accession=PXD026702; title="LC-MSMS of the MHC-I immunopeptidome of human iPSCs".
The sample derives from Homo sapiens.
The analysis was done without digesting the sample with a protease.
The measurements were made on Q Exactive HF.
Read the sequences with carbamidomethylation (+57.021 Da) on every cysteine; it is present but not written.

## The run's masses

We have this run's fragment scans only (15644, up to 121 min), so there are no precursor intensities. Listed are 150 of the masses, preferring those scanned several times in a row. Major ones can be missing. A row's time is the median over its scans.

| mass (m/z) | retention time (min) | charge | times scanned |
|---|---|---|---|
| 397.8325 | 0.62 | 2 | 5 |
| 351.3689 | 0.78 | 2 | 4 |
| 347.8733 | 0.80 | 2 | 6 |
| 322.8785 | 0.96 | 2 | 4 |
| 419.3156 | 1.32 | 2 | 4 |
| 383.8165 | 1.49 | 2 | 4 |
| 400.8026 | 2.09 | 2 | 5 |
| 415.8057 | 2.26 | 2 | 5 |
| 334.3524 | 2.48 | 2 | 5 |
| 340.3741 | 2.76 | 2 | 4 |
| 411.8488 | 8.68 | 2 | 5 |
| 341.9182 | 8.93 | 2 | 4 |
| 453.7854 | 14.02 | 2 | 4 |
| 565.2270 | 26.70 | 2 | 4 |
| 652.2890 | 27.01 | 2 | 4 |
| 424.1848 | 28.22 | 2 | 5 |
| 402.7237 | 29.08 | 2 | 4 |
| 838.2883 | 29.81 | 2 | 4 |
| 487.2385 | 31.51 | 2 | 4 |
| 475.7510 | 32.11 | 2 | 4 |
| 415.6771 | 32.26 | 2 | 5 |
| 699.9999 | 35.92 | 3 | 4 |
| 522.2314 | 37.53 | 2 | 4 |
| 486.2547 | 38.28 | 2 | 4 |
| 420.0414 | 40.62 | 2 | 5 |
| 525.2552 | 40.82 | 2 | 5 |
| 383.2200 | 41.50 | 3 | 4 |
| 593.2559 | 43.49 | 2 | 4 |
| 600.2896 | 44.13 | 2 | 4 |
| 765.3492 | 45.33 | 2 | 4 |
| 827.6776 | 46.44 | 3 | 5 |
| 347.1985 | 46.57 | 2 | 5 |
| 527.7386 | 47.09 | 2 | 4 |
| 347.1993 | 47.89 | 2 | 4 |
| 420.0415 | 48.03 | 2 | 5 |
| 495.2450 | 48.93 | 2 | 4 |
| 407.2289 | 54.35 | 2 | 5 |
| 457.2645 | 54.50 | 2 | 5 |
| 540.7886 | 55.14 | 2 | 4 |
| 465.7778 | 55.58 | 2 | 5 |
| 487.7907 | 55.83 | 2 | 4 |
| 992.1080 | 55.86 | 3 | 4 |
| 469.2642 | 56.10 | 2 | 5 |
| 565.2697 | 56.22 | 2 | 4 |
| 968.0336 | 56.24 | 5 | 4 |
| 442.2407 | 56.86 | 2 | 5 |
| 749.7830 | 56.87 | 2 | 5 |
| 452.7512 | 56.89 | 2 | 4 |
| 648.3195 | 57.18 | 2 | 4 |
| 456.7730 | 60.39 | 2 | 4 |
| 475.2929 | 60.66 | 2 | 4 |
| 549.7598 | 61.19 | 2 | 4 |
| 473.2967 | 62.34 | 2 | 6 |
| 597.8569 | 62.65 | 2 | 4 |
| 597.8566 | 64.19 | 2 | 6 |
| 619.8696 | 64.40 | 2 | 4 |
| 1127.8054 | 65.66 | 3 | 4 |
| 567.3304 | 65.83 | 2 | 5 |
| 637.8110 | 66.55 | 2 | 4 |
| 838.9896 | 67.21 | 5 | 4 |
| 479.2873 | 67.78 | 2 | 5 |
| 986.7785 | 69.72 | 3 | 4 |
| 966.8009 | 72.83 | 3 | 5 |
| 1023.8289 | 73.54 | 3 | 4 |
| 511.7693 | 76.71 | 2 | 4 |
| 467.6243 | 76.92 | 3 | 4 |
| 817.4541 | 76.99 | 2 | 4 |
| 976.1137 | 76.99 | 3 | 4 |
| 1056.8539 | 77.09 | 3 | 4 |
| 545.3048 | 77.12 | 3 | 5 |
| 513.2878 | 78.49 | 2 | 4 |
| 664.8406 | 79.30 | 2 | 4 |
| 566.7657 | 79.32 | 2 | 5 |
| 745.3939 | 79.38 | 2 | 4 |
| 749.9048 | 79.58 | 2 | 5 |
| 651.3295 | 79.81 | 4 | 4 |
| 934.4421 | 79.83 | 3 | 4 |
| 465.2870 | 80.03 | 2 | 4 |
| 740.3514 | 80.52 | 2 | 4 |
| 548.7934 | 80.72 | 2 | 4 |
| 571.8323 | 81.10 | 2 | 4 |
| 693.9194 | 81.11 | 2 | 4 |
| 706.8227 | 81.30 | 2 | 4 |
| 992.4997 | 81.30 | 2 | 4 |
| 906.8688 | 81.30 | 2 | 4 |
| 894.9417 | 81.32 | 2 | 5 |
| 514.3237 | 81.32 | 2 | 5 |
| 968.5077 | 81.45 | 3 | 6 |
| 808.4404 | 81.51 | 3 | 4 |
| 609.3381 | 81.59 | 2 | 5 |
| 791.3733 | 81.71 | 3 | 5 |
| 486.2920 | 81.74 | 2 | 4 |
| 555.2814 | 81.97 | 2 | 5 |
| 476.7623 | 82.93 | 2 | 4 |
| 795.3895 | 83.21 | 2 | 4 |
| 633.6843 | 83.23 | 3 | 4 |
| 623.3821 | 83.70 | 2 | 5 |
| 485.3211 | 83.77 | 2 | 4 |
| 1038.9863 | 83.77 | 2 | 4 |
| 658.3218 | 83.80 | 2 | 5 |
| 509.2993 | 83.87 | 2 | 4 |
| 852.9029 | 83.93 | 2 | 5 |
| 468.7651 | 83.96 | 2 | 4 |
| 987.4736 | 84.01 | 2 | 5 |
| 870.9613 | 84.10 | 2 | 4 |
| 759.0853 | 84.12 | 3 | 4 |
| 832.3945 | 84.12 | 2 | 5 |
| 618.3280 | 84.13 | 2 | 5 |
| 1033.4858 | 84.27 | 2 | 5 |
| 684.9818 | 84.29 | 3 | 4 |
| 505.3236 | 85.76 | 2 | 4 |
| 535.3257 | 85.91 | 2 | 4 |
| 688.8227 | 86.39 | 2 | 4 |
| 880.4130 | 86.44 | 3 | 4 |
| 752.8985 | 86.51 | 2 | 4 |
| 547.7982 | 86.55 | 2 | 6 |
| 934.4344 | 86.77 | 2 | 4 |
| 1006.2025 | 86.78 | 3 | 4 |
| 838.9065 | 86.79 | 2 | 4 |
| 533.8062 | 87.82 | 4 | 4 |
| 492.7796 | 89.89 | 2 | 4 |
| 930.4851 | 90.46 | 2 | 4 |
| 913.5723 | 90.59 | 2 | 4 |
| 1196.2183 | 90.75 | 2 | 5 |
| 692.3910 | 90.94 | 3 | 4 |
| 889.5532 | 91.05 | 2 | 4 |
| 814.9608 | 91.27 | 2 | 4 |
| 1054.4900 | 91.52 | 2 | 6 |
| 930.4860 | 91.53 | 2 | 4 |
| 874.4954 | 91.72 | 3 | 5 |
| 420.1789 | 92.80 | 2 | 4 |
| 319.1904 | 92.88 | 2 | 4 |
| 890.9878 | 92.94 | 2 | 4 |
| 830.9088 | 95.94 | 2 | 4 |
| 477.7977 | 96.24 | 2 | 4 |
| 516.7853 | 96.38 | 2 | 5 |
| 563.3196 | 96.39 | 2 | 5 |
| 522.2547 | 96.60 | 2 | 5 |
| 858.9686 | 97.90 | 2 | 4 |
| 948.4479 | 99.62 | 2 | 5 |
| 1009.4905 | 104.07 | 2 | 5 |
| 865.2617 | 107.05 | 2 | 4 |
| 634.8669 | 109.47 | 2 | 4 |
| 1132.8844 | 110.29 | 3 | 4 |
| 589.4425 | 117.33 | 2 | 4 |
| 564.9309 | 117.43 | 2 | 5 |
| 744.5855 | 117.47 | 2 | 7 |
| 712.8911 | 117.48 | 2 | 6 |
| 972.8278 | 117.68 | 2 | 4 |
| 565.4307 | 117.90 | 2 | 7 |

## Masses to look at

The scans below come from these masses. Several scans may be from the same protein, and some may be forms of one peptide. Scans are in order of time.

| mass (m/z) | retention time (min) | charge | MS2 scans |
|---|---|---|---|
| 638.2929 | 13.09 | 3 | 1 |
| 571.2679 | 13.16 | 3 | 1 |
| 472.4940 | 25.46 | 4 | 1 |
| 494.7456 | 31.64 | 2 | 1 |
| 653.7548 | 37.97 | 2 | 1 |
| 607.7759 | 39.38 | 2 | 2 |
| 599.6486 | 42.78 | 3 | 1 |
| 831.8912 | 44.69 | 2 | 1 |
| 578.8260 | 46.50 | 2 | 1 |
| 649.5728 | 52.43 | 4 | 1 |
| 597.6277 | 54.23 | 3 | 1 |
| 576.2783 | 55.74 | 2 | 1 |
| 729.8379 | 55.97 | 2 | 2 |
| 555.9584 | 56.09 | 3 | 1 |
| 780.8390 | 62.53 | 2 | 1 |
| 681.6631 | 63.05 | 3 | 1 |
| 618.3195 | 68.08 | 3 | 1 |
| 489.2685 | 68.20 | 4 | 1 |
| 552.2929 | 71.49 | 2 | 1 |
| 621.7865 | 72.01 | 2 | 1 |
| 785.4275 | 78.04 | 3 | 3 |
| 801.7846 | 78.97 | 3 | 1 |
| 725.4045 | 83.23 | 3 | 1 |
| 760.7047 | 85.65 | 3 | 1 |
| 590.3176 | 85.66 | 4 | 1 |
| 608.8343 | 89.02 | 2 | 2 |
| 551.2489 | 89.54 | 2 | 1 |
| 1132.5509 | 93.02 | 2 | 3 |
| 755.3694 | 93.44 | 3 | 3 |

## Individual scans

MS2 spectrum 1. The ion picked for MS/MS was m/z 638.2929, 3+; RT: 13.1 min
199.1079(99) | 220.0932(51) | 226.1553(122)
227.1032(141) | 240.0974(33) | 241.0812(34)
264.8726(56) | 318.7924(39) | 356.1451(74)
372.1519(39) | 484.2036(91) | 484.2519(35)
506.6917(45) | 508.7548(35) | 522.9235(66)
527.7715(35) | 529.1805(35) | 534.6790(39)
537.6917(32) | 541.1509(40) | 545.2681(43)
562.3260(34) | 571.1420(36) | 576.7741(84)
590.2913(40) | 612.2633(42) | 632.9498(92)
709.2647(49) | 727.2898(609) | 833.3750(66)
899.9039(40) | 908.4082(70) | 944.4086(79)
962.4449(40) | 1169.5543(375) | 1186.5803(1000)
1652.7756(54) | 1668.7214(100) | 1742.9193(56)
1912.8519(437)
Peaks accounted for: a_2 199.1079, y_2 220.0932, internal PK 226.1553, b_2 227.1032, b_3 356.1451, internal QQD 372.1519, b_4 484.2036, y_10(2+) 545.2681, y_6 590.2913, b_5 612.2633, b_6 727.2898, y_8 833.3750, y_16-17(2+) 899.9039, y_16(2+) 908.4082, y_9-17 944.4086, y_11-17 1169.5543, y_11 1186.5803, prec 1912.8519
Peptide matches:
1. PEEQQDPKQENGAKNSN [0.99]
From: CCR4-NOT transcription complex subunit 10 (CNOT10, Q9H9A5)

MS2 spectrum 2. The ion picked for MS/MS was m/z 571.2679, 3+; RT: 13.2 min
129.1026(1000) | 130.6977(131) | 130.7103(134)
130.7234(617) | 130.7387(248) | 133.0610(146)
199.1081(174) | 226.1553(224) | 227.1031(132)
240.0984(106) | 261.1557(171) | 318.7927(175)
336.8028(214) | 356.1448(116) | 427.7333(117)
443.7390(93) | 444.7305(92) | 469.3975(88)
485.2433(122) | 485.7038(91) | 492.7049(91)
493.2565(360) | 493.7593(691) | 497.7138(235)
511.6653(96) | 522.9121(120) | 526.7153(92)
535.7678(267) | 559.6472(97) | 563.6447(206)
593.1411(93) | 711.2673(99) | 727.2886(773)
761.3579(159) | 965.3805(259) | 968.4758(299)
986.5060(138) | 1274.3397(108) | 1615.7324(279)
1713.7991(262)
Relative to scan 1, this peptide measures about 201.07 Da lighter. The peaks in common include that scan's b_2, b_3 and b_6. Shifted by that mass, divided by the ion's charge: that scan's y_10(2+) to 444.7305 (y_8(2+) here).
Peaks accounted for: y_1 133.0610, a_2 199.1081, b_2 227.1031, y_2 261.1557, b_3 356.1448, y_8(2+) 444.7305, y_9(2+) 493.2565, b_6 727.2886, y_9-17 968.4758
Peptide matches:
1. PEEQQDPKQENGAKN [0.90]
From: CCR4-NOT transcription complex subunit 10 (CNOT10, Q9H9A5)

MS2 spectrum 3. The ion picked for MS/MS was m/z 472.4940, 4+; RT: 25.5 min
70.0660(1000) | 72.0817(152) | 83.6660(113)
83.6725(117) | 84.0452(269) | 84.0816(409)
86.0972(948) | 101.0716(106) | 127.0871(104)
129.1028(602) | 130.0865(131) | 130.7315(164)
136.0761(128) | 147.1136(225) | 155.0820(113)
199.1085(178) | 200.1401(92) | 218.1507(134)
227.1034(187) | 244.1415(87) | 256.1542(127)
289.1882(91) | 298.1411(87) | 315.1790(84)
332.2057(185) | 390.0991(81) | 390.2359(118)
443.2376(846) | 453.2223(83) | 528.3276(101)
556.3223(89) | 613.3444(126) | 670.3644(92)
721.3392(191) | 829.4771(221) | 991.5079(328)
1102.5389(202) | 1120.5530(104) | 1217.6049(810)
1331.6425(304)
Peaks accounted for: Imm-P 70.0660, Imm-E-18 84.0452, Imm-K-17 84.0816, Imm-L/I 86.0972, Imm-Q 101.0716, internal GP-28 127.0871, y_1-18 129.1028, y_1-17 130.0865, y_1 147.1136, internal GP 155.0820, internal PE-28 199.1085, y_2-18 200.1401, y_2 218.1507, internal PE 227.1034, b_2 244.1415, y_3 289.1882, internal PEA 298.1411, b_3 315.1790, y_4 390.2359, b_4 443.2376, a_5 528.3276, b_5 556.3223, b_6 613.3444, b_7 670.3644, y_7 721.3392, y_10 991.5079, y_11-18 1102.5389, y_11 1120.5530, y_12 1217.6049, y_14 1331.6425
Peptide matches:
1. SRAQLGGPEAAKSDETAAK [0.99]
From: Heat shock protein beta-1 (HSPB1, P04792)

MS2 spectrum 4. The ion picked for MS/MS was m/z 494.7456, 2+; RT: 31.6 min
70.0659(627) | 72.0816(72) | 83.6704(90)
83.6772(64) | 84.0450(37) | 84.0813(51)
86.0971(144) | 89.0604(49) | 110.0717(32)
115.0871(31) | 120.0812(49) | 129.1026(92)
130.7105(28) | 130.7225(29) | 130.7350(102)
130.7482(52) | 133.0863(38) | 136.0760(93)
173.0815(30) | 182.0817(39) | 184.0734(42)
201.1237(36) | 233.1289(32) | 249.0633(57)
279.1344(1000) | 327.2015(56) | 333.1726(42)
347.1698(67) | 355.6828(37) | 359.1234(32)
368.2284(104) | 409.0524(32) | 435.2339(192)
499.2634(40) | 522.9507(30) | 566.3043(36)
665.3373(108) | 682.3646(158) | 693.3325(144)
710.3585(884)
Peaks accounted for: Imm-P 70.0659, Imm-Y 136.0760, y_1 182.0817, y_2 279.1344, b_7-17(2+) 347.1698, b_7(2+) 355.6828, b_5 499.2634, internal PRTPN 566.3043, a_7 682.3646, b_7-17 693.3325, b_7 710.3585
Peptide matches:
1. SGPRTPNPY [0.70]
From: Malectin (MLEC, Q14165), if the peptide is right

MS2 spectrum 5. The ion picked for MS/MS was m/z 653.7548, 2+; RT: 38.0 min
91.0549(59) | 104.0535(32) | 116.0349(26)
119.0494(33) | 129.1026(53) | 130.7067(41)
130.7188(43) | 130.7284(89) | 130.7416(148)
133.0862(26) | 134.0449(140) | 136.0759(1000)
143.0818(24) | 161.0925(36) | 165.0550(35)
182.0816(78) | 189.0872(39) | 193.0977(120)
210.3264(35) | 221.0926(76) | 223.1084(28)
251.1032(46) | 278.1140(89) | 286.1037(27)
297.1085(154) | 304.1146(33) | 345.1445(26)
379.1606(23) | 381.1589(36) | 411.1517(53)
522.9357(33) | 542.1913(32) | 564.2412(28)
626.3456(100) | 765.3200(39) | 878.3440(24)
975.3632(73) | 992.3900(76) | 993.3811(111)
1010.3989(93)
Peaks accounted for: Imm-M 104.0535, y_1-18 116.0349, y_1 134.0449, Imm-Y 136.0759, internal GY-28 193.0977, internal GY 221.0926, internal YS-28 223.1084, internal YS 251.1032, internal GGY 278.1140, y_2 297.1085, b_4 379.1606, y_4 411.1517, y_5 542.1913, b_6 564.2412, b_8 765.3200, b_9-18 878.3440, b_11-18 992.3900, b_11-17 993.3811, b_11 1010.3989
Peptide matches:
1. AGYSGQNSMGGYD [0.99]
From: Heterogeneous nuclear ribonucleoprotein F (HNRNPF, P52597)

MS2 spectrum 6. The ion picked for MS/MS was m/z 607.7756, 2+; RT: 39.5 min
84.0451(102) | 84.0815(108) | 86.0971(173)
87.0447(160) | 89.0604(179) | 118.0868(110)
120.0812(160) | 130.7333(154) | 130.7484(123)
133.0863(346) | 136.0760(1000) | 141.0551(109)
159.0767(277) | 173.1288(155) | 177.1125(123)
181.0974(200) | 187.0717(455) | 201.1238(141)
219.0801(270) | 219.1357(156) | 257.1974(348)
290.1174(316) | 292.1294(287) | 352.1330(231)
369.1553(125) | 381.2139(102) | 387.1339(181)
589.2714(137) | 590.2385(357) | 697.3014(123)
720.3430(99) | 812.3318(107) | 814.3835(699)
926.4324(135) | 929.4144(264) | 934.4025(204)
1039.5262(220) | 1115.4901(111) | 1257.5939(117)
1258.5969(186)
Peaks accounted for: Imm-Q-17 84.0451, y_1 118.0868, Imm-Y 136.0760, a_2 159.0767, b_2 187.0717, y_5 589.2714, internal PQHNGY 697.3014, y_7 814.3835, y_8 929.4144, b_9 934.4025
Peptide matches:
1. DAVDPQHNGYV [0.99]
From: Serine/threonine-protein kinase SIK2 (SIK2, Q9H0K1)

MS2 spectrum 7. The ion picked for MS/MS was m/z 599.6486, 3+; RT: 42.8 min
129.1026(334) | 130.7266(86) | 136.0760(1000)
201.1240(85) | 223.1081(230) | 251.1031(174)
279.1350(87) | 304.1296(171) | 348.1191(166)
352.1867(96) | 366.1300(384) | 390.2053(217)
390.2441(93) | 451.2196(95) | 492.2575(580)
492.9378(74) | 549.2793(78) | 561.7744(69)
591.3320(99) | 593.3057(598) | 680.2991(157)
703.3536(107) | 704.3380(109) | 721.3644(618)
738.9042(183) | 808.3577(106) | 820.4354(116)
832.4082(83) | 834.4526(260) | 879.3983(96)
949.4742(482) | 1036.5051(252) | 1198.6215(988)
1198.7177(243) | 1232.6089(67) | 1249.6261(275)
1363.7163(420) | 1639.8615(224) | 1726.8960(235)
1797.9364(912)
Peaks accounted for: Imm-Y 136.0760, b_3-18 304.1296, y_5 680.2991, y_6 808.3577, y_7 879.3983, y_10-17 1232.6089, y_10 1249.6261
Peptide matches:
1. ASYLLKNKAQFEDRN [0.90]
From: Protein dpy-30 homolog (DPY30, Q9C005)

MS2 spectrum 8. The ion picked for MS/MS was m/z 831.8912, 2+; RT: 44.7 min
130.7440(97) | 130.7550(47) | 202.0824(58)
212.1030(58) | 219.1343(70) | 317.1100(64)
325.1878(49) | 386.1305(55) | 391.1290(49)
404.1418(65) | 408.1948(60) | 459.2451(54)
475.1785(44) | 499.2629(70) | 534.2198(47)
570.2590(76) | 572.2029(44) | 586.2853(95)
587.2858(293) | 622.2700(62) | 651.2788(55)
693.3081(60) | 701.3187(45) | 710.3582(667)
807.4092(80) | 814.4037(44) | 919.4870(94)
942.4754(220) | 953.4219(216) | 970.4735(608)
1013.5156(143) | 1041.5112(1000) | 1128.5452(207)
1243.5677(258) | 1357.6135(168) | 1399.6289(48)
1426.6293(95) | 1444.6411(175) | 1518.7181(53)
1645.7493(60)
Peaks accounted for: internal NS 202.0824, internal PN 212.1030, y_2 219.1343, internal SDN 317.1100, internal SDNS 404.1418, b_5 499.2629, internal PYASD 534.2198, y_6 622.2700, y_7 693.3081, b_7 710.3582, b_8 807.4092, a_9 942.4754, y_9 953.4219, b_9 970.4735, a_10 1013.5156, b_10 1041.5112, b_11 1128.5452, b_12 1243.5677, b_13 1357.6135, b_14-18 1426.6293, b_14 1444.6411, y_14 1518.7181
Peptide matches:
1. SGPRTPNPYASDNSSL [0.99]
From: Malectin (MLEC, Q14165)

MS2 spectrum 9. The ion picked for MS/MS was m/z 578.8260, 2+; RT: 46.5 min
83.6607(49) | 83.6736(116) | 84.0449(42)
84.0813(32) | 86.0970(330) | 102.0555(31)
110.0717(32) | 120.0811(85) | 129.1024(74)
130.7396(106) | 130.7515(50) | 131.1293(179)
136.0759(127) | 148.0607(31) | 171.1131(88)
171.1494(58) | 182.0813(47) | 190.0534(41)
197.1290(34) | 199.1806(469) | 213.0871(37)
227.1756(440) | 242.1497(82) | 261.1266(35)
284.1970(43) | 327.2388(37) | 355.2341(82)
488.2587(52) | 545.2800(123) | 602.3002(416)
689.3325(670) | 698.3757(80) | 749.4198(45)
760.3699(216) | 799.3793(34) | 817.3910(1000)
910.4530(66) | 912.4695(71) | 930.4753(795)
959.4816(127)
Peaks accounted for: Imm-L/I 86.0970, internal LG 171.1131, a_2 199.1806, b_2 227.1756, internal LGA 242.1497, internal LLG 284.1970, internal LLGA 355.2341, y_6 488.2587, y_7 545.2800, y_8 602.3002, y_9 689.3325, y_10 760.3699, y_11-18 799.3793, y_11 817.3910, y_12-18 912.4695, y_12 930.4753
Peptide matches:
1. LLLGASGGGGGARA [0.99]
From: Insulin-like growth factor-binding protein 2 (IGFBP2, P18065)

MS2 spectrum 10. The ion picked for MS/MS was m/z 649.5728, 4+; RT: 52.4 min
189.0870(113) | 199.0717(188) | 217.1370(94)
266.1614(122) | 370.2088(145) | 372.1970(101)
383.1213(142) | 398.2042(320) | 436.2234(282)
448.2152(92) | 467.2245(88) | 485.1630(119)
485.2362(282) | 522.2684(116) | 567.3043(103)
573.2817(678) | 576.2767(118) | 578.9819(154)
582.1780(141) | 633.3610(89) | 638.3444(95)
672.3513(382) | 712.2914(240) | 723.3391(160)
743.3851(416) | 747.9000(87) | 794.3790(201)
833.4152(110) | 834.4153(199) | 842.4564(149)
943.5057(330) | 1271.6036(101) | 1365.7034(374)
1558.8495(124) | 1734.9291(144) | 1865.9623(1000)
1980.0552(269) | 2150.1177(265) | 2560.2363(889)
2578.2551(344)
Peaks accounted for: a_2 189.0870, b_2-18 199.0717, internal KH 266.1614, y_7(2+) 372.1970, y_4 436.2234, b_5-18 485.1630, y_5 573.2817, y_16(3+) 578.9819, y_6 672.3513, b_7-18 712.2914, y_7 743.3851, y_8 842.4564, y_9 943.5057, y_13 1365.7034, y_16 1734.9291, y_17 1865.9623, y_20 2150.1177
Peptide matches:
1. ESDNGNIMIQKHDGITVAVHKMAS [0.90]
From: Ragulator complex protein LAMTOR5 (LAMTOR5, O43504)

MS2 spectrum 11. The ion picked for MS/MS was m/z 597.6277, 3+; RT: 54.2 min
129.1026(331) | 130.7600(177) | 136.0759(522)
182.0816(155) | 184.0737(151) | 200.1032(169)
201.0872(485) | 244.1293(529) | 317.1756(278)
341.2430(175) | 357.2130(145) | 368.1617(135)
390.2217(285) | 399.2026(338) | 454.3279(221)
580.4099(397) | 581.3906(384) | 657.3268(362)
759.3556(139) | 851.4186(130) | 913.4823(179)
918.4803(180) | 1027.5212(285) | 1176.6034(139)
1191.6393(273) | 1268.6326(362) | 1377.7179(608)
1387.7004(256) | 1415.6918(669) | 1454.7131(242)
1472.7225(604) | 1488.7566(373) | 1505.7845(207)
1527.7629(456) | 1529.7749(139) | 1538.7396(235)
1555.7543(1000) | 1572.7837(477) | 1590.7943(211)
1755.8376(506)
Peaks accounted for: y_2-18 200.1032, y_2-17 201.0872, b_4 657.3268, b_14(2+) 851.4186, b_6 913.4823, b_7 1027.5212, b_10 1268.6326, a_11 1387.7004, b_11 1415.6918, b_12-18 1454.7131, b_12 1472.7225, b_13-18 1555.7543
Peptide matches:
1. WRWQKQNPSGFGTQA [0.99]
From: UDP-glucose 4-epimerase (GALE, Q14376)

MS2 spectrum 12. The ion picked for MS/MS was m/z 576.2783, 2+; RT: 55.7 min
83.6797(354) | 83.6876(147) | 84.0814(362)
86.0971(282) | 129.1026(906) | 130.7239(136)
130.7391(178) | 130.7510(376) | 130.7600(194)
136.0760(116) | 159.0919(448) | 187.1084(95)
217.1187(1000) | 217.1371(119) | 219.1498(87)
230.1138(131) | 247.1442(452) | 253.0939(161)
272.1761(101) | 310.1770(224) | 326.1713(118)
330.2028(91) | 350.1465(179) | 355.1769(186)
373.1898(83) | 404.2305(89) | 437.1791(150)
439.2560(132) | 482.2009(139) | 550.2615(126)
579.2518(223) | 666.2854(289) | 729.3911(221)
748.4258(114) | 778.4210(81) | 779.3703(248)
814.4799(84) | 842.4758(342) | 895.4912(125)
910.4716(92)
Peaks accounted for: Imm-L/I 86.0971, Imm-W 159.0919, b_2 187.1084, y_2 230.1138, internal PHD 350.1465, b_3-18 355.1769, b_3 373.1898, internal SPHD 437.1791, y_4 482.2009, y_5 579.2518, y_6 666.2854, y_7 779.3703
Peptide matches:
1. VSWLSPHDPN [0.99]
From: Polyglutamine-binding protein 1 (PQBP1, O60828)

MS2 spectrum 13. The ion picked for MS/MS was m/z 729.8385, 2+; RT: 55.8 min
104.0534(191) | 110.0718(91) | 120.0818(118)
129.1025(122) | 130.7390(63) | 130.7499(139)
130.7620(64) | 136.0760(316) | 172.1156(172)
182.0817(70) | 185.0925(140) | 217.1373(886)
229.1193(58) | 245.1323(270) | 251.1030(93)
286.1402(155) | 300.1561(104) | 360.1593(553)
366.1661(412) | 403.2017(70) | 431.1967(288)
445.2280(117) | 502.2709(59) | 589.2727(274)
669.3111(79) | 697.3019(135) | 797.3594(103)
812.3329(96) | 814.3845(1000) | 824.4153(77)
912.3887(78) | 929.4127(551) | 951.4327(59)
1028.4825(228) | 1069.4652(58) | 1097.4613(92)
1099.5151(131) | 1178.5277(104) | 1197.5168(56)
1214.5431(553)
Against scan 6, the neutral mass is about 244.13 Da heavier. The peaks in common include that scan's y_5, y_7 and y_8. Moved by the same mass: scan 6's b_2 to 431.1967 (b_4 here), b_9 to 1178.5277 (b_11 here).
Peaks accounted for: Imm-M 104.0534, Imm-H 110.0718, Imm-Y 136.0760, a_2 217.1373, internal LD 229.1193, b_2 245.1323, internal DAV 286.1402, internal LDA 300.1561, b_3 360.1593, a_4 403.2017, b_4 431.1967, y_5 589.2727, internal PQHNGY 697.3019, y_7-17 797.3594, y_7 814.3845, y_8-17 912.3887, y_8 929.4127, y_9 1028.4825, y_10 1099.5151, b_11 1178.5277, y_11-17 1197.5168, y_11 1214.5431
Peptide matches:
1. MLDAVDPQHNGYV [0.99]
From: Serine/threonine-protein kinase SIK2 (SIK2, Q9H0K1)

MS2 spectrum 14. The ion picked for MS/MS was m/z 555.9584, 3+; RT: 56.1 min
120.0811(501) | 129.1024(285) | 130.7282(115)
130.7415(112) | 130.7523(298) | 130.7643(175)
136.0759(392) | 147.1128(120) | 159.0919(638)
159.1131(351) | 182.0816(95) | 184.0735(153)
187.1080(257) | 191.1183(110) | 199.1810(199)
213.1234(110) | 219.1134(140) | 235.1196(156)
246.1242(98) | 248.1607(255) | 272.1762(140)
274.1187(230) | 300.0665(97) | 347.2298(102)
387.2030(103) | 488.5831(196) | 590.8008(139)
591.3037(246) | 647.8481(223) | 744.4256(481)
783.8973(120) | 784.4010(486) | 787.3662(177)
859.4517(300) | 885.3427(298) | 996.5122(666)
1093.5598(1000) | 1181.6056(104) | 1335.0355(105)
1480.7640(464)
Relative to scan 12, the neutral mass is about 514.31 Da heavier. The peaks in common include that scan's b_2. Moved by the same mass: scan 12's y_2 to 744.4256 (y_7 here), y_4 to 996.5122 (y_9 here), y_5 to 1093.5598 (y_10 here).
Peaks accounted for: y_1-18 129.1024, y_1 147.1128, Imm-W 159.0919, a_2 159.1131, b_2 187.1080, internal PH 235.1196, internal SW-28 246.1242, y_2 248.1607, internal SW 274.1187, y_3 347.2298, internal SWL 387.2030, y_11(2+) 590.8008, y_7 744.4256, y_14(2+) 783.8973, y_8 859.4517, y_9 996.5122, y_10 1093.5598
Peptide matches:
1. VSWLSPHDPNSVVTK [0.99]
From: Polyglutamine-binding protein 1 (PQBP1, O60828)

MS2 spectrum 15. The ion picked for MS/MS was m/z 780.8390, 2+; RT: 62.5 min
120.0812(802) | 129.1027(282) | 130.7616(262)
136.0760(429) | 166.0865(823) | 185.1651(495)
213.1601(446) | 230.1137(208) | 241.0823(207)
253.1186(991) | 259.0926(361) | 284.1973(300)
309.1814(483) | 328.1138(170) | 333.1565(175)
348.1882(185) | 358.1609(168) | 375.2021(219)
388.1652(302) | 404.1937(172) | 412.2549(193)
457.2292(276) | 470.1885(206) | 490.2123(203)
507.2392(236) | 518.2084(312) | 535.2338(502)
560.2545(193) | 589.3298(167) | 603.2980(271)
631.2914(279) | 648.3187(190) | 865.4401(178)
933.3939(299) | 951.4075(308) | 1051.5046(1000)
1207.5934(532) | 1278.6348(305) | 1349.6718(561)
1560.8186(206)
Peaks accounted for: Imm-F 120.0812, Imm-Y 136.0760, y_1 166.0865, b_2-18 241.0823, y_2 253.1186, b_2 259.0926, internal VEE 358.1609, b_4-18 470.1885, b_8-18 933.3939, b_8 951.4075
Peptide matches:
1. EETQYQTAVEESF [0.90]
From: E3 ubiquitin-protein ligase RNF138 (RNF138, Q8WVD3)
Likely interfering peptide: IVAAGVGEFEAGISKN/2 at m/z 781.42, with b_2 213.1601, b_3 284.1973, y_3 348.1882, b_5 412.2549, y_6 589.3298, y_8 865.4401, y_10 1051.5046, y_12 1207.5934, y_13 1278.6348, y_14 1349.6718

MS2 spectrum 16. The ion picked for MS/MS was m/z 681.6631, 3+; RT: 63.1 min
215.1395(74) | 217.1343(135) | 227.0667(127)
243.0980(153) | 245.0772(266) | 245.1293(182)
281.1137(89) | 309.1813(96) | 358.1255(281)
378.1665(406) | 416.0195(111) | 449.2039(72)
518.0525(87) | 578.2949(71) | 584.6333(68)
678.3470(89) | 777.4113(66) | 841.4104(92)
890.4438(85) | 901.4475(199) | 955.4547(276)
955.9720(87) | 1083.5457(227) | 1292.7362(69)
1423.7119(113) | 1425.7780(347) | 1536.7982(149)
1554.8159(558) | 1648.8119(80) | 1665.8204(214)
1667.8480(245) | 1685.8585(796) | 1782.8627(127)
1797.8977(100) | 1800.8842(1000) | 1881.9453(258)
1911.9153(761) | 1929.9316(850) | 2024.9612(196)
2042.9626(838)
Peaks accounted for: internal PF-28 217.1343, internal ED-18 227.0667, b_2 243.0980, internal ED 245.0772, internal PF 245.1293, y_2 281.1137, b_3 358.1255, y_3 378.1665, y_4 449.2039, y_6 678.3470, y_7 841.4104, y_8 955.4547, y_9 1083.5457, y_12 1425.7780, y_13-18 1536.7982, y_13 1554.8159, b_14 1665.8204, y_14-18 1667.8480, y_14 1685.8585, y_15-18 1782.8627, y_15 1800.8842, y_16-18 1911.9153, y_16 1929.9316
Peptide matches:
1. [+42.0106]-AEDMETKIKNYKTAPFD [0.99]
From: Cytochrome c oxidase subunit 6B1 (COX6B1, P14854)

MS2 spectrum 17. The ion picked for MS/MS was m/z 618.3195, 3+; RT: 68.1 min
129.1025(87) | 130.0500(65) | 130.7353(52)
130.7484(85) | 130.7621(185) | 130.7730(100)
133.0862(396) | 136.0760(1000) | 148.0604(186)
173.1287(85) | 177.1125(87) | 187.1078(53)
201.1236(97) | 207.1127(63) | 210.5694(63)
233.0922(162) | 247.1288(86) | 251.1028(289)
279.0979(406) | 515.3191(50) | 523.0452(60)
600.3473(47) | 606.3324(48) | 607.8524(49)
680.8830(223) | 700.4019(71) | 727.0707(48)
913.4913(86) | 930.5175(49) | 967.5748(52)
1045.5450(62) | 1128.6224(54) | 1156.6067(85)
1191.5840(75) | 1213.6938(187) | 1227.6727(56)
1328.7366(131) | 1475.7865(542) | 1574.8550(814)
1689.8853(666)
Peaks accounted for: y_1-18 130.0500, Imm-Y 136.0760, y_1 148.0604, internal VT-28 173.1287, internal SV 187.1078, internal VT 201.1236, y_2 247.1288, a_2 251.1028, b_2 279.0979, y_12(2+) 680.8830, b_10 1191.5840, y_11 1213.6938, y_13 1475.7865, y_14 1574.8550, y_15 1689.8853
Peptide matches:
1. YDVDFPRNLAKSVTVE [0.99]
From: Glutamine--fructose-6-phosphate aminotransferase [isomerizing] 1 (GFPT1, Q06210) (or a close relative)

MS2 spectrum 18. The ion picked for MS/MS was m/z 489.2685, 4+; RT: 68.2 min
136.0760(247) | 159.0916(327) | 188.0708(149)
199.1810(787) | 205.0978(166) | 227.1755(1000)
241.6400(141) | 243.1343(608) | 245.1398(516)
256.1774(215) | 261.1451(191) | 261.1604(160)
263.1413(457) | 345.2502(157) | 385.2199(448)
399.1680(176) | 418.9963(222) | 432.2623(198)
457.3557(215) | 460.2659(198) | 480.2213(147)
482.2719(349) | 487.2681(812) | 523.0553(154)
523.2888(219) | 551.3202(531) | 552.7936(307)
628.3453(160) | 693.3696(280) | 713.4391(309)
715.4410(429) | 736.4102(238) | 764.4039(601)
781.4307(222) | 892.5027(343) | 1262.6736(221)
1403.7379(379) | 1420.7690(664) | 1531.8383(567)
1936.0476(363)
Peaks accounted for: Imm-W 159.0916, b_4(2+) 241.6400, b_2 256.1774, b_3 385.2199, internal PDW 399.1680, internal KVGF 432.2623, b_4 482.2719, y_5 551.3202, b_10(2+) 552.7936, b_6 693.3696, a_7 736.4102, b_7 764.4039, b_8 892.5027, b_12 1403.7379, b_13 1531.8383
Peptide matches:
1. VREPPNAKPDWLKVGFT [0.99]
From: NADH dehydrogenase [ubiquinone] 1 subunit C1, mitochondrial (NDUFC1, O43677)

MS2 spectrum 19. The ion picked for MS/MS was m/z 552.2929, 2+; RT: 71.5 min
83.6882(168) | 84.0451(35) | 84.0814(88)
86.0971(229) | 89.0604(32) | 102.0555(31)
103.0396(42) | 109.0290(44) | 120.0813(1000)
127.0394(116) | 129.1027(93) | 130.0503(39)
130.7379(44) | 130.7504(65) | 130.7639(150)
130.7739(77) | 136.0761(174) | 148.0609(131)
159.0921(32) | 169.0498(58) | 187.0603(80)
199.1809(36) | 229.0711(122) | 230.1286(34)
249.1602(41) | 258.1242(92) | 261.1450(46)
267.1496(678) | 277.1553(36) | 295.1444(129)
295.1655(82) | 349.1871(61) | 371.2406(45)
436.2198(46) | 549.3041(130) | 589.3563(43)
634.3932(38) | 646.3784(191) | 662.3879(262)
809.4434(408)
Peaks accounted for: Imm-E-18 84.0451, Imm-K-17 84.0814, Imm-L/I 86.0971, Imm-E 102.0555, Imm-F 120.0813, y_1-18 130.0503, Imm-Y 136.0761, y_1 148.0609, y_2 261.1450, a_2 267.1496, b_2 295.1444, internal YGK 349.1871, internal YGKS 436.2198, y_5 589.3563, y_6 646.3784, y_7 809.4434
Peptide matches:
1. FFYGKSLLE [0.99]
From: Nuclear autoantigenic sperm protein (NASP, P49321)

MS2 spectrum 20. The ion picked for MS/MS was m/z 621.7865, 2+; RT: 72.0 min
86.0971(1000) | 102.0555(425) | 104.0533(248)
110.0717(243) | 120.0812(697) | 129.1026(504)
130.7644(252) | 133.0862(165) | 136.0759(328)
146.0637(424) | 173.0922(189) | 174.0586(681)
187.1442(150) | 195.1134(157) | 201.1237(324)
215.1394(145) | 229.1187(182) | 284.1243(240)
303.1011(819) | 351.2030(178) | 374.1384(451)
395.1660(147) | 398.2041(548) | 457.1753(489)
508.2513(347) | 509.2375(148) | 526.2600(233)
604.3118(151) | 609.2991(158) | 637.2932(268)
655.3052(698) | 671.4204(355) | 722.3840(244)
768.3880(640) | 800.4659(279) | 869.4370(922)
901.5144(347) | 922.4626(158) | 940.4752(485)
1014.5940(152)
Peaks accounted for: Imm-L/I 86.0971, Imm-E 102.0555, Imm-M 104.0533, Imm-H 110.0717, a_1 146.0637, internal AT 173.0922, b_1 174.0586, internal TL-28 187.1442, internal TL 215.1394, b_2 303.1011, b_3 374.1384, internal EQH 395.1660, y_3 398.2041, b_4-18 457.1753, y_4-18 508.2513, y_4-17 509.2375, y_4 526.2600, y_5-18 637.2932, y_5 655.3052, y_6 768.3880, y_7 869.4370, y_8-18 922.4626, y_8 940.4752
Peptide matches:
1. [+42.0106]-MEATLEQHLE [0.99]
From: Ragulator complex protein LAMTOR5 (LAMTOR5, O43504)

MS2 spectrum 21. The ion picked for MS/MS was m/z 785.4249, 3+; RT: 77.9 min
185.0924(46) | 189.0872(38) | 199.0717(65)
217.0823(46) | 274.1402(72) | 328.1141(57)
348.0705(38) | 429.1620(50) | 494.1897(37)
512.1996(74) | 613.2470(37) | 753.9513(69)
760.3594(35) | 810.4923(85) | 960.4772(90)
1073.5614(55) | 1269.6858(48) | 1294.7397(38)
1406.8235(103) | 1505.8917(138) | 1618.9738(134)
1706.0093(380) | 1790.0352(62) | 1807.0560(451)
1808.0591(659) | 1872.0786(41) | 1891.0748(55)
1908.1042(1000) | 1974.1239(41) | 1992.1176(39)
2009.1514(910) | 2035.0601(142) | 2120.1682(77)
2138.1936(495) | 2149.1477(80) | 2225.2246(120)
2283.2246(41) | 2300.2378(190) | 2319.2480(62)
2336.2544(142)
Peaks accounted for: a_2 189.0872, b_2-18 199.0717, b_2 217.0823, b_3-18 328.1141, b_4-18 429.1620, y_12 1406.8235, y_13 1505.8917, y_14 1618.9738, y_15 1706.0093, y_16-17 1790.0352, y_16 1807.0560, y_16 13C 1808.0591, y_17-17 1891.0748, y_17 1908.1042, y_18-17 1992.1176, y_18 2009.1514, b_18-18 2035.0601, y_19-18 2120.1682, y_19 2138.1936, y_20 2225.2246
Peptide matches:
1. ESETTTSLVLERSLNRVHLLG [0.90]
From: Single-stranded DNA-binding protein, mitochondrial (SSBP1, Q04837)

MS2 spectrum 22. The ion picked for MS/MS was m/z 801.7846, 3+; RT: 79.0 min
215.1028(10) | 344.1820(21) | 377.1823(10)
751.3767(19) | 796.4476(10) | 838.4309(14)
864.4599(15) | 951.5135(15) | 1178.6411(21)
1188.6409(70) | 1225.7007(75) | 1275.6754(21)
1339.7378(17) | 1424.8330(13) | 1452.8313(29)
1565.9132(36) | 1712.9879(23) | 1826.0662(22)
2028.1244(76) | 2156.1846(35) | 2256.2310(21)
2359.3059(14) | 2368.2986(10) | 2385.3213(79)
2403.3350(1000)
Peaks accounted for: b_7-17 796.4476, y_7 838.4309, y_8 951.5135, y_10 1178.6411, b_11 1225.7007, b_12 1339.7378, a_13 1424.8330, b_13 1452.8313, b_14 1565.9132, b_15 1712.9879, b_16 1826.0662, b_18 2028.1244, b_19 2156.1846, prec 2403.3350
Peptide matches:
1. VRRQATTIIADNIIFLSDQTK [0.90]
From: Single-stranded DNA-binding protein, mitochondrial (SSBP1, Q04837)

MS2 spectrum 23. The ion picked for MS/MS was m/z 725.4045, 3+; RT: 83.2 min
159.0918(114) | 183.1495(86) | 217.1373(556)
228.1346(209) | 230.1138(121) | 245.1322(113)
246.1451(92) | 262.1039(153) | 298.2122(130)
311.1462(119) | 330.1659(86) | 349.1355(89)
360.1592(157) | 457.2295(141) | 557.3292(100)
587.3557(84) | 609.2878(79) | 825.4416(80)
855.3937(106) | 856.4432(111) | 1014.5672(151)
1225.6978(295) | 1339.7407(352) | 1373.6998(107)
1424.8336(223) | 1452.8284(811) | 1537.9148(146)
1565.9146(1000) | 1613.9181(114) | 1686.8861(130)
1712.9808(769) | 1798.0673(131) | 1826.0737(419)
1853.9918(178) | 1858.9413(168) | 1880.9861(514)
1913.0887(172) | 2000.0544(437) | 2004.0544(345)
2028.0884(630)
Against scan 22, the neutral mass is about 229.14 Da lighter. Shared peaks include scan 22's b_11, b_12, b_13, b_14, b_15 and b_16. Moved by the same mass: scan 22's y_7 to 609.2878 (y_5 here).
Peaks accounted for: internal NI 228.1346, y_2 262.1039, internal IIA 298.2122, y_3 349.1355, y_5 609.2878, b_18(2+) 1014.5672, b_11 1225.6978, b_12 1339.7407, a_13 1424.8336, b_13 1452.8284, a_14 1537.9148, b_14 1565.9146, b_15 1712.9808, a_16 1798.0673, b_16 1826.0737, b_17 1913.0887
Peptide matches:
1. VRRQATTIIADNIIFLSDQ [0.90]
From: Single-stranded DNA-binding protein, mitochondrial (SSBP1, Q04837)

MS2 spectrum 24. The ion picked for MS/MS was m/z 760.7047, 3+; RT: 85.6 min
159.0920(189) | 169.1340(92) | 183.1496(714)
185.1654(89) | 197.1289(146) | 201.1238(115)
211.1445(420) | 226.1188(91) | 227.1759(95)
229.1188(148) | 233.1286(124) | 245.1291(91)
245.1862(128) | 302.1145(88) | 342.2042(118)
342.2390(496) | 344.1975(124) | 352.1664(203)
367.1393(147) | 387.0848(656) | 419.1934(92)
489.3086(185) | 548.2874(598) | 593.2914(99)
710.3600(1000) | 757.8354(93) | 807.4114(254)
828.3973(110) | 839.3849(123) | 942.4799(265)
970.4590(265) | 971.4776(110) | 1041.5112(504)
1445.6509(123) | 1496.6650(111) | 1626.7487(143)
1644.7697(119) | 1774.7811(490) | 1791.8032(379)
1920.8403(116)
Relative to scan 8, this peptide measures about 617.32 Da heavier. The peaks in common include scan 8's b_7, b_8 and b_10.
Peaks accounted for: internal PI-28 183.1496, internal SL 201.1238, internal PI 211.1445, y_2-18 227.1759, internal FP 245.1291, y_2 245.1862, y_3 342.2390, internal PYAS 419.1934, y_4 489.3086, b_7 710.3600, b_15-17(2+) 757.8354, b_8 807.4114, b_10 1041.5112, b_16-18 1626.7487, b_16 1644.7697, b_17-17 1774.7811, b_17 1791.8032, b_18-18 1920.8403
Peptide matches:
1. SGPRTPNPYASDNSSLM[+15.9949]FPIL [0.90]
From: Malectin (MLEC, Q14165)

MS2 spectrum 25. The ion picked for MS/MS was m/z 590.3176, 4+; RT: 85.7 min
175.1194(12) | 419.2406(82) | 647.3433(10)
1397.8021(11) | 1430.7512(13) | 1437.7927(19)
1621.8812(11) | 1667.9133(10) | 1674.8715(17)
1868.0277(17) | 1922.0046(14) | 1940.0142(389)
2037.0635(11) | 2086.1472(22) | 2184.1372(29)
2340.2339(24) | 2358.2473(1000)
Peaks accounted for: y_1 175.1194, y_3 419.2406, b_16(3+) 647.3433, b_11 1397.8021, y_12 1430.7512, b_12-17 1437.7927, b_14-17 1621.8812, y_14 1674.8715, b_16-18 1922.0046, b_16 1940.0142, b_17 2037.0635, y_17 2086.1472, b_18 2184.1372, prec 2358.2473
Peptide matches:
1. [+42.0106]-TERRVPFSLLRGPSWDPFR [0.90]
From: Heat shock protein beta-1 (HSPB1, P04792)

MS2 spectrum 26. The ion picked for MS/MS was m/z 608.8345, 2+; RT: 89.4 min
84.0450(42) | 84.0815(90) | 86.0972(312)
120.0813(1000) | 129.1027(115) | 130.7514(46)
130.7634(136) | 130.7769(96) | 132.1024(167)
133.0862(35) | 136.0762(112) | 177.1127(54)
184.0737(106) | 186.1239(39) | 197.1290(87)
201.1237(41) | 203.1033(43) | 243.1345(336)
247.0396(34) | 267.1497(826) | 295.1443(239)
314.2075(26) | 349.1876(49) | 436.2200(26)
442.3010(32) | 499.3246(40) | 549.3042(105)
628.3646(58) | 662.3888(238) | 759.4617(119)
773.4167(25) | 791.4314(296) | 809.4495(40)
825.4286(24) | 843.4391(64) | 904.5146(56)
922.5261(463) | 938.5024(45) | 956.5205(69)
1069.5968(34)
Compared with scan 19, the neutral mass is about 113.08 Da heavier. Shared peaks include scan 19's b_2. Shifted by that mass: that scan's y_6 to 759.4617 (y_7 here), y_7 to 922.5261 (y_8 here).
Peaks accounted for: Imm-E-18 84.0450, Imm-K-17 84.0815, Imm-L/I 86.0972, Imm-F 120.0813, y_1 132.1024, Imm-Y 136.0762, internal GK 186.1239, internal SL 201.1237, y_2-18 243.1345, a_2 267.1497, b_2 295.1443, internal SLL 314.2075, internal YGK 349.1876, internal YGKS 436.2200, internal KSLL 442.3010, y_7 759.4617, b_7-18 825.4286, b_7 843.4391, y_8-18 904.5146, y_8 922.5261, b_8-18 938.5024, b_8 956.5205, y_9 1069.5968
Peptide matches:
1. FFYGKSLLEL [0.99]
From: Nuclear autoantigenic sperm protein (NASP, P49321)

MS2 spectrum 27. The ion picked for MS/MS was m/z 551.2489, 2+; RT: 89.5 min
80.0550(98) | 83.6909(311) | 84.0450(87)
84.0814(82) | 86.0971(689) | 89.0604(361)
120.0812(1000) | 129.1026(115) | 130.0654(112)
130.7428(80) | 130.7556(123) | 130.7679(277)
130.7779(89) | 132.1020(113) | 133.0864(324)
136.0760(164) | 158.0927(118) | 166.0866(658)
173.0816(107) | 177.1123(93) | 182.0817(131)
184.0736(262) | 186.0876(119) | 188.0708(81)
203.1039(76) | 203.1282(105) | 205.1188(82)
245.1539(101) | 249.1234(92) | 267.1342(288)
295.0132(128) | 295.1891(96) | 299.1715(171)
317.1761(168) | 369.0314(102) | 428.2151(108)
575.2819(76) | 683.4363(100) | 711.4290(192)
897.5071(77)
Peaks accounted for: Imm-E-18 84.0450, Imm-L/I 86.0971, Imm-F 120.0812, a_2 158.0927, y_1 166.0866, b_2 186.0876, y_2-18 249.1234, y_2 267.1342, b_3 299.1715, b_4 428.2151, b_5 575.2819
Peptide matches:
1. NAIEFMETF [0.99]
From: Tandem C2 domains nuclear protein (TC2N, Q8N9U0)

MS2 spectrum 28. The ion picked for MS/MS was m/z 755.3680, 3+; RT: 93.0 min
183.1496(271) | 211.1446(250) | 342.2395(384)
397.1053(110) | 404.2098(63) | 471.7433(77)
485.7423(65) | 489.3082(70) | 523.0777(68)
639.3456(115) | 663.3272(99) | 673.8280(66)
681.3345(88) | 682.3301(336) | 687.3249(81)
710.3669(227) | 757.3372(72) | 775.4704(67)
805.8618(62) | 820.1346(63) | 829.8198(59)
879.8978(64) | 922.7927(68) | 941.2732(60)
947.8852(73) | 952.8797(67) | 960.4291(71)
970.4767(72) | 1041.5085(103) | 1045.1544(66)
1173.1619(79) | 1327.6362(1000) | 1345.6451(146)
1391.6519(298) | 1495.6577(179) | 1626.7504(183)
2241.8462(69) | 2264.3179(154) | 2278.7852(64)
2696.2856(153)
Compared with scan 24, the neutral mass is about 16.01 Da lighter. Shared peaks include that scan's b_10, y_3 and y_4.
Peaks accounted for: y_3 342.2395, b_8(2+) 404.2098, b_9(2+) 485.7423, y_4 489.3082, b_15-18(2+) 757.3372, b_17-17(2+) 879.8978, b_9 970.4767, b_10 1041.5085, b_16-18 1626.7504
Peptide matches:
1. SGPRTPNPYASDNSSLMFPIL [0.90]
From: Malectin (MLEC, Q14165)

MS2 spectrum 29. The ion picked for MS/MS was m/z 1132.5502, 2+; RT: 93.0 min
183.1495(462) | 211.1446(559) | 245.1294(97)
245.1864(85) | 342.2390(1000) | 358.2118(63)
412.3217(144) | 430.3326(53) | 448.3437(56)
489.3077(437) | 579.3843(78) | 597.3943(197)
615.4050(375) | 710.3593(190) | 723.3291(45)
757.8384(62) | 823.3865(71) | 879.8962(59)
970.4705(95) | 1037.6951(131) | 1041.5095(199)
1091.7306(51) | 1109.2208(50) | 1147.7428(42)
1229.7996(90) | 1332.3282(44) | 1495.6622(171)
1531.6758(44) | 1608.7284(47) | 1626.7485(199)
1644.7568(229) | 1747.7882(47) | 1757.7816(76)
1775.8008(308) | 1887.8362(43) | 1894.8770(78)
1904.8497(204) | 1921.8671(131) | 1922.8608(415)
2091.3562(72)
Same neutral mass as scan 28, in a different charge state and at about the same time. The peaks in common include that scan's b_9, b_10, y_3 and y_4.
Peaks accounted for: internal PI-28 183.1495, internal PI 211.1446, internal LM 245.1294, y_2 245.1864, y_3 342.2390, internal FPI 358.2118, y_4 489.3077, b_7 710.3593, b_15-17(2+) 757.8384, b_17-17(2+) 879.8962, b_9 970.4705, b_10 1041.5095, b_15 1531.6758, b_16-18 1626.7485, b_16 1644.7568, b_17-18 1757.7816, b_17 1775.8008, a_18 1894.8770, b_18-18 1904.8497, b_18 1922.8608
Peptide matches:
1. SGPRTPNPYASDNSSLMFPIL [0.90]
From: Malectin (MLEC, Q14165)

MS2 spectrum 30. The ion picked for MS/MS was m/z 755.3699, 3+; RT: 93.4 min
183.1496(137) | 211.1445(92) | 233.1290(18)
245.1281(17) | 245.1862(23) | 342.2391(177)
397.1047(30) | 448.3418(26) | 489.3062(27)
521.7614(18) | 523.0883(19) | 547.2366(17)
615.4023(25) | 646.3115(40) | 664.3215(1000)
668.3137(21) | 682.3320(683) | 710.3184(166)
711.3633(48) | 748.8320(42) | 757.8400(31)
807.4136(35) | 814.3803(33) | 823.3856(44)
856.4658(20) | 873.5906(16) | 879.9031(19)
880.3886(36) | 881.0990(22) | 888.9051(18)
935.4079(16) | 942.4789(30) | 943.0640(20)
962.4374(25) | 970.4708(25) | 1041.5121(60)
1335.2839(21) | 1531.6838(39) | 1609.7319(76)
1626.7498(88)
Same neutral mass as scan 29, at another charge and at about the same time. Recurring here: that scan's b_9, b_10, b_15, y_2, y_3 and y_4.
Peaks accounted for: y_2 245.1862, y_3 342.2391, y_4 489.3062, b_15-17(2+) 757.8400, b_8 807.4136, b_16-17(2+) 814.3803, b_17-17(2+) 879.9031, a_9 942.4789, b_9 970.4708, b_10 1041.5121, b_15 1531.6838, b_16-18 1626.7498
Peptide matches:
1. SGPRTPNPYASDNSSLMFPIL [0.90]
From: Malectin (MLEC, Q14165)

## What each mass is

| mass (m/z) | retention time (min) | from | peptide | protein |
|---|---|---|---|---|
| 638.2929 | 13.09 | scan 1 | PEEQQDPKQENGAKNSN | CNOT10 |
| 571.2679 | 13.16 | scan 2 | PEEQQDPKQENGAKN | CNOT10 |
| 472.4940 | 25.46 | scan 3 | SRAQLGGPEAAKSDETAAK | HSPB1 |
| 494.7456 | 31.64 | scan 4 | SGPRTPNPY (uncertain) | MLEC, if the peptide is right |
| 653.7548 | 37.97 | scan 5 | AGYSGQNSMGGYD | HNRNPF |
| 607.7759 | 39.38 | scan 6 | DAVDPQHNGYV | SIK2 |
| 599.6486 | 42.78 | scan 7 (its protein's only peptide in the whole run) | ASYLLKNKAQFEDRN | DPY30 (rests on one peptide) |
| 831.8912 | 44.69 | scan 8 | SGPRTPNPYASDNSSL | MLEC |
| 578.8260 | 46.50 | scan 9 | LLLGASGGGGGARA | IGFBP2 |
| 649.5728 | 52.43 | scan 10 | ESDNGNIMIQKHDGITVAVHKMAS | LAMTOR5 |
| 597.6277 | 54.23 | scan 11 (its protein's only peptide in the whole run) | WRWQKQNPSGFGTQA | GALE (rests on one peptide) |
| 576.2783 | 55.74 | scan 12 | VSWLSPHDPN | PQBP1 |
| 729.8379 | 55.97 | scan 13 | MLDAVDPQHNGYV | SIK2 |
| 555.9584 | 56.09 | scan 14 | VSWLSPHDPNSVVTK | PQBP1 |
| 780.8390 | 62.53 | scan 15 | EETQYQTAVEESF | RNF138 |
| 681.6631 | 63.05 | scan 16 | [+42.0106]-AEDMETKIKNYKTAPFD | COX6B1 |
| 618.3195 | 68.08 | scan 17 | YDVDFPRNLAKSVTVE | GFPT1 (or a close relative) |
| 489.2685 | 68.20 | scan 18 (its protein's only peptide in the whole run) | VREPPNAKPDWLKVGFT | NDUFC1 (rests on one peptide) |
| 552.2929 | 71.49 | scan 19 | FFYGKSLLE | NASP |
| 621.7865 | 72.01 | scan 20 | [+42.0106]-MEATLEQHLE | LAMTOR5 |
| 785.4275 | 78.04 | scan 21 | ESETTTSLVLERSLNRVHLLG | SSBP1 |
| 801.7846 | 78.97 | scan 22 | VRRQATTIIADNIIFLSDQTK | SSBP1 |
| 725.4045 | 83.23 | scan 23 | VRRQATTIIADNIIFLSDQ | SSBP1 |
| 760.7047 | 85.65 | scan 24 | SGPRTPNPYASDNSSLM[+15.9949]FPIL | MLEC |
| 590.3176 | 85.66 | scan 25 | [+42.0106]-TERRVPFSLLRGPSWDPFR | HSPB1 |
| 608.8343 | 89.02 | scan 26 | FFYGKSLLEL | NASP |
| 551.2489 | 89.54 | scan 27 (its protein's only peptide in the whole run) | NAIEFMETF | TC2N (rests on one peptide) |
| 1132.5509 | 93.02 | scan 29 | SGPRTPNPYASDNSSLMFPIL | MLEC |
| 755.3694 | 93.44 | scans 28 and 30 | SGPRTPNPYASDNSSLMFPIL | MLEC |

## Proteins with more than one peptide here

- Scans 1 and 2: 2 peptides of CCR4-NOT transcription complex subunit 10 (CNOT10, Q9H9A5). These scans cover residues 473-489 of its 744 residues.
- Scans 3 and 25: 2 peptides of Heat shock protein beta-1 (HSPB1, P04792). These scans cover residues 2-20 and 187-205 of its 205 residues.
- Scans 6 and 13: 2 peptides of Serine/threonine-protein kinase SIK2 (SIK2, Q9H0K1). These scans cover residues 911-923 of its 926 residues.
- Scans 8, 24, 28, 29 and 30: 2 peptides of Malectin (MLEC, Q14165). These scans cover residues 256-276 of its 292 residues. Scan 4 may belong here too.
- Scans 10 and 20: 2 peptides of Ragulator complex protein LAMTOR5 (LAMTOR5, O43504). These scans cover residues 1-10 and 68-91 of its 91 residues.
- Scans 12 and 14: 2 peptides of Polyglutamine-binding protein 1 (PQBP1, O60828). These scans cover residues 73-87 of its 265 residues.
- Scans 19 and 26: 2 peptides of Nuclear autoantigenic sperm protein (NASP, P49321). These scans cover residues 89-98 of its 788 residues.
- Scans 21, 22 and 23: 3 peptides of Single-stranded DNA-binding protein, mitochondrial (SSBP1, Q04837). These scans cover residues 17-37 and 125-145 of its 148 residues.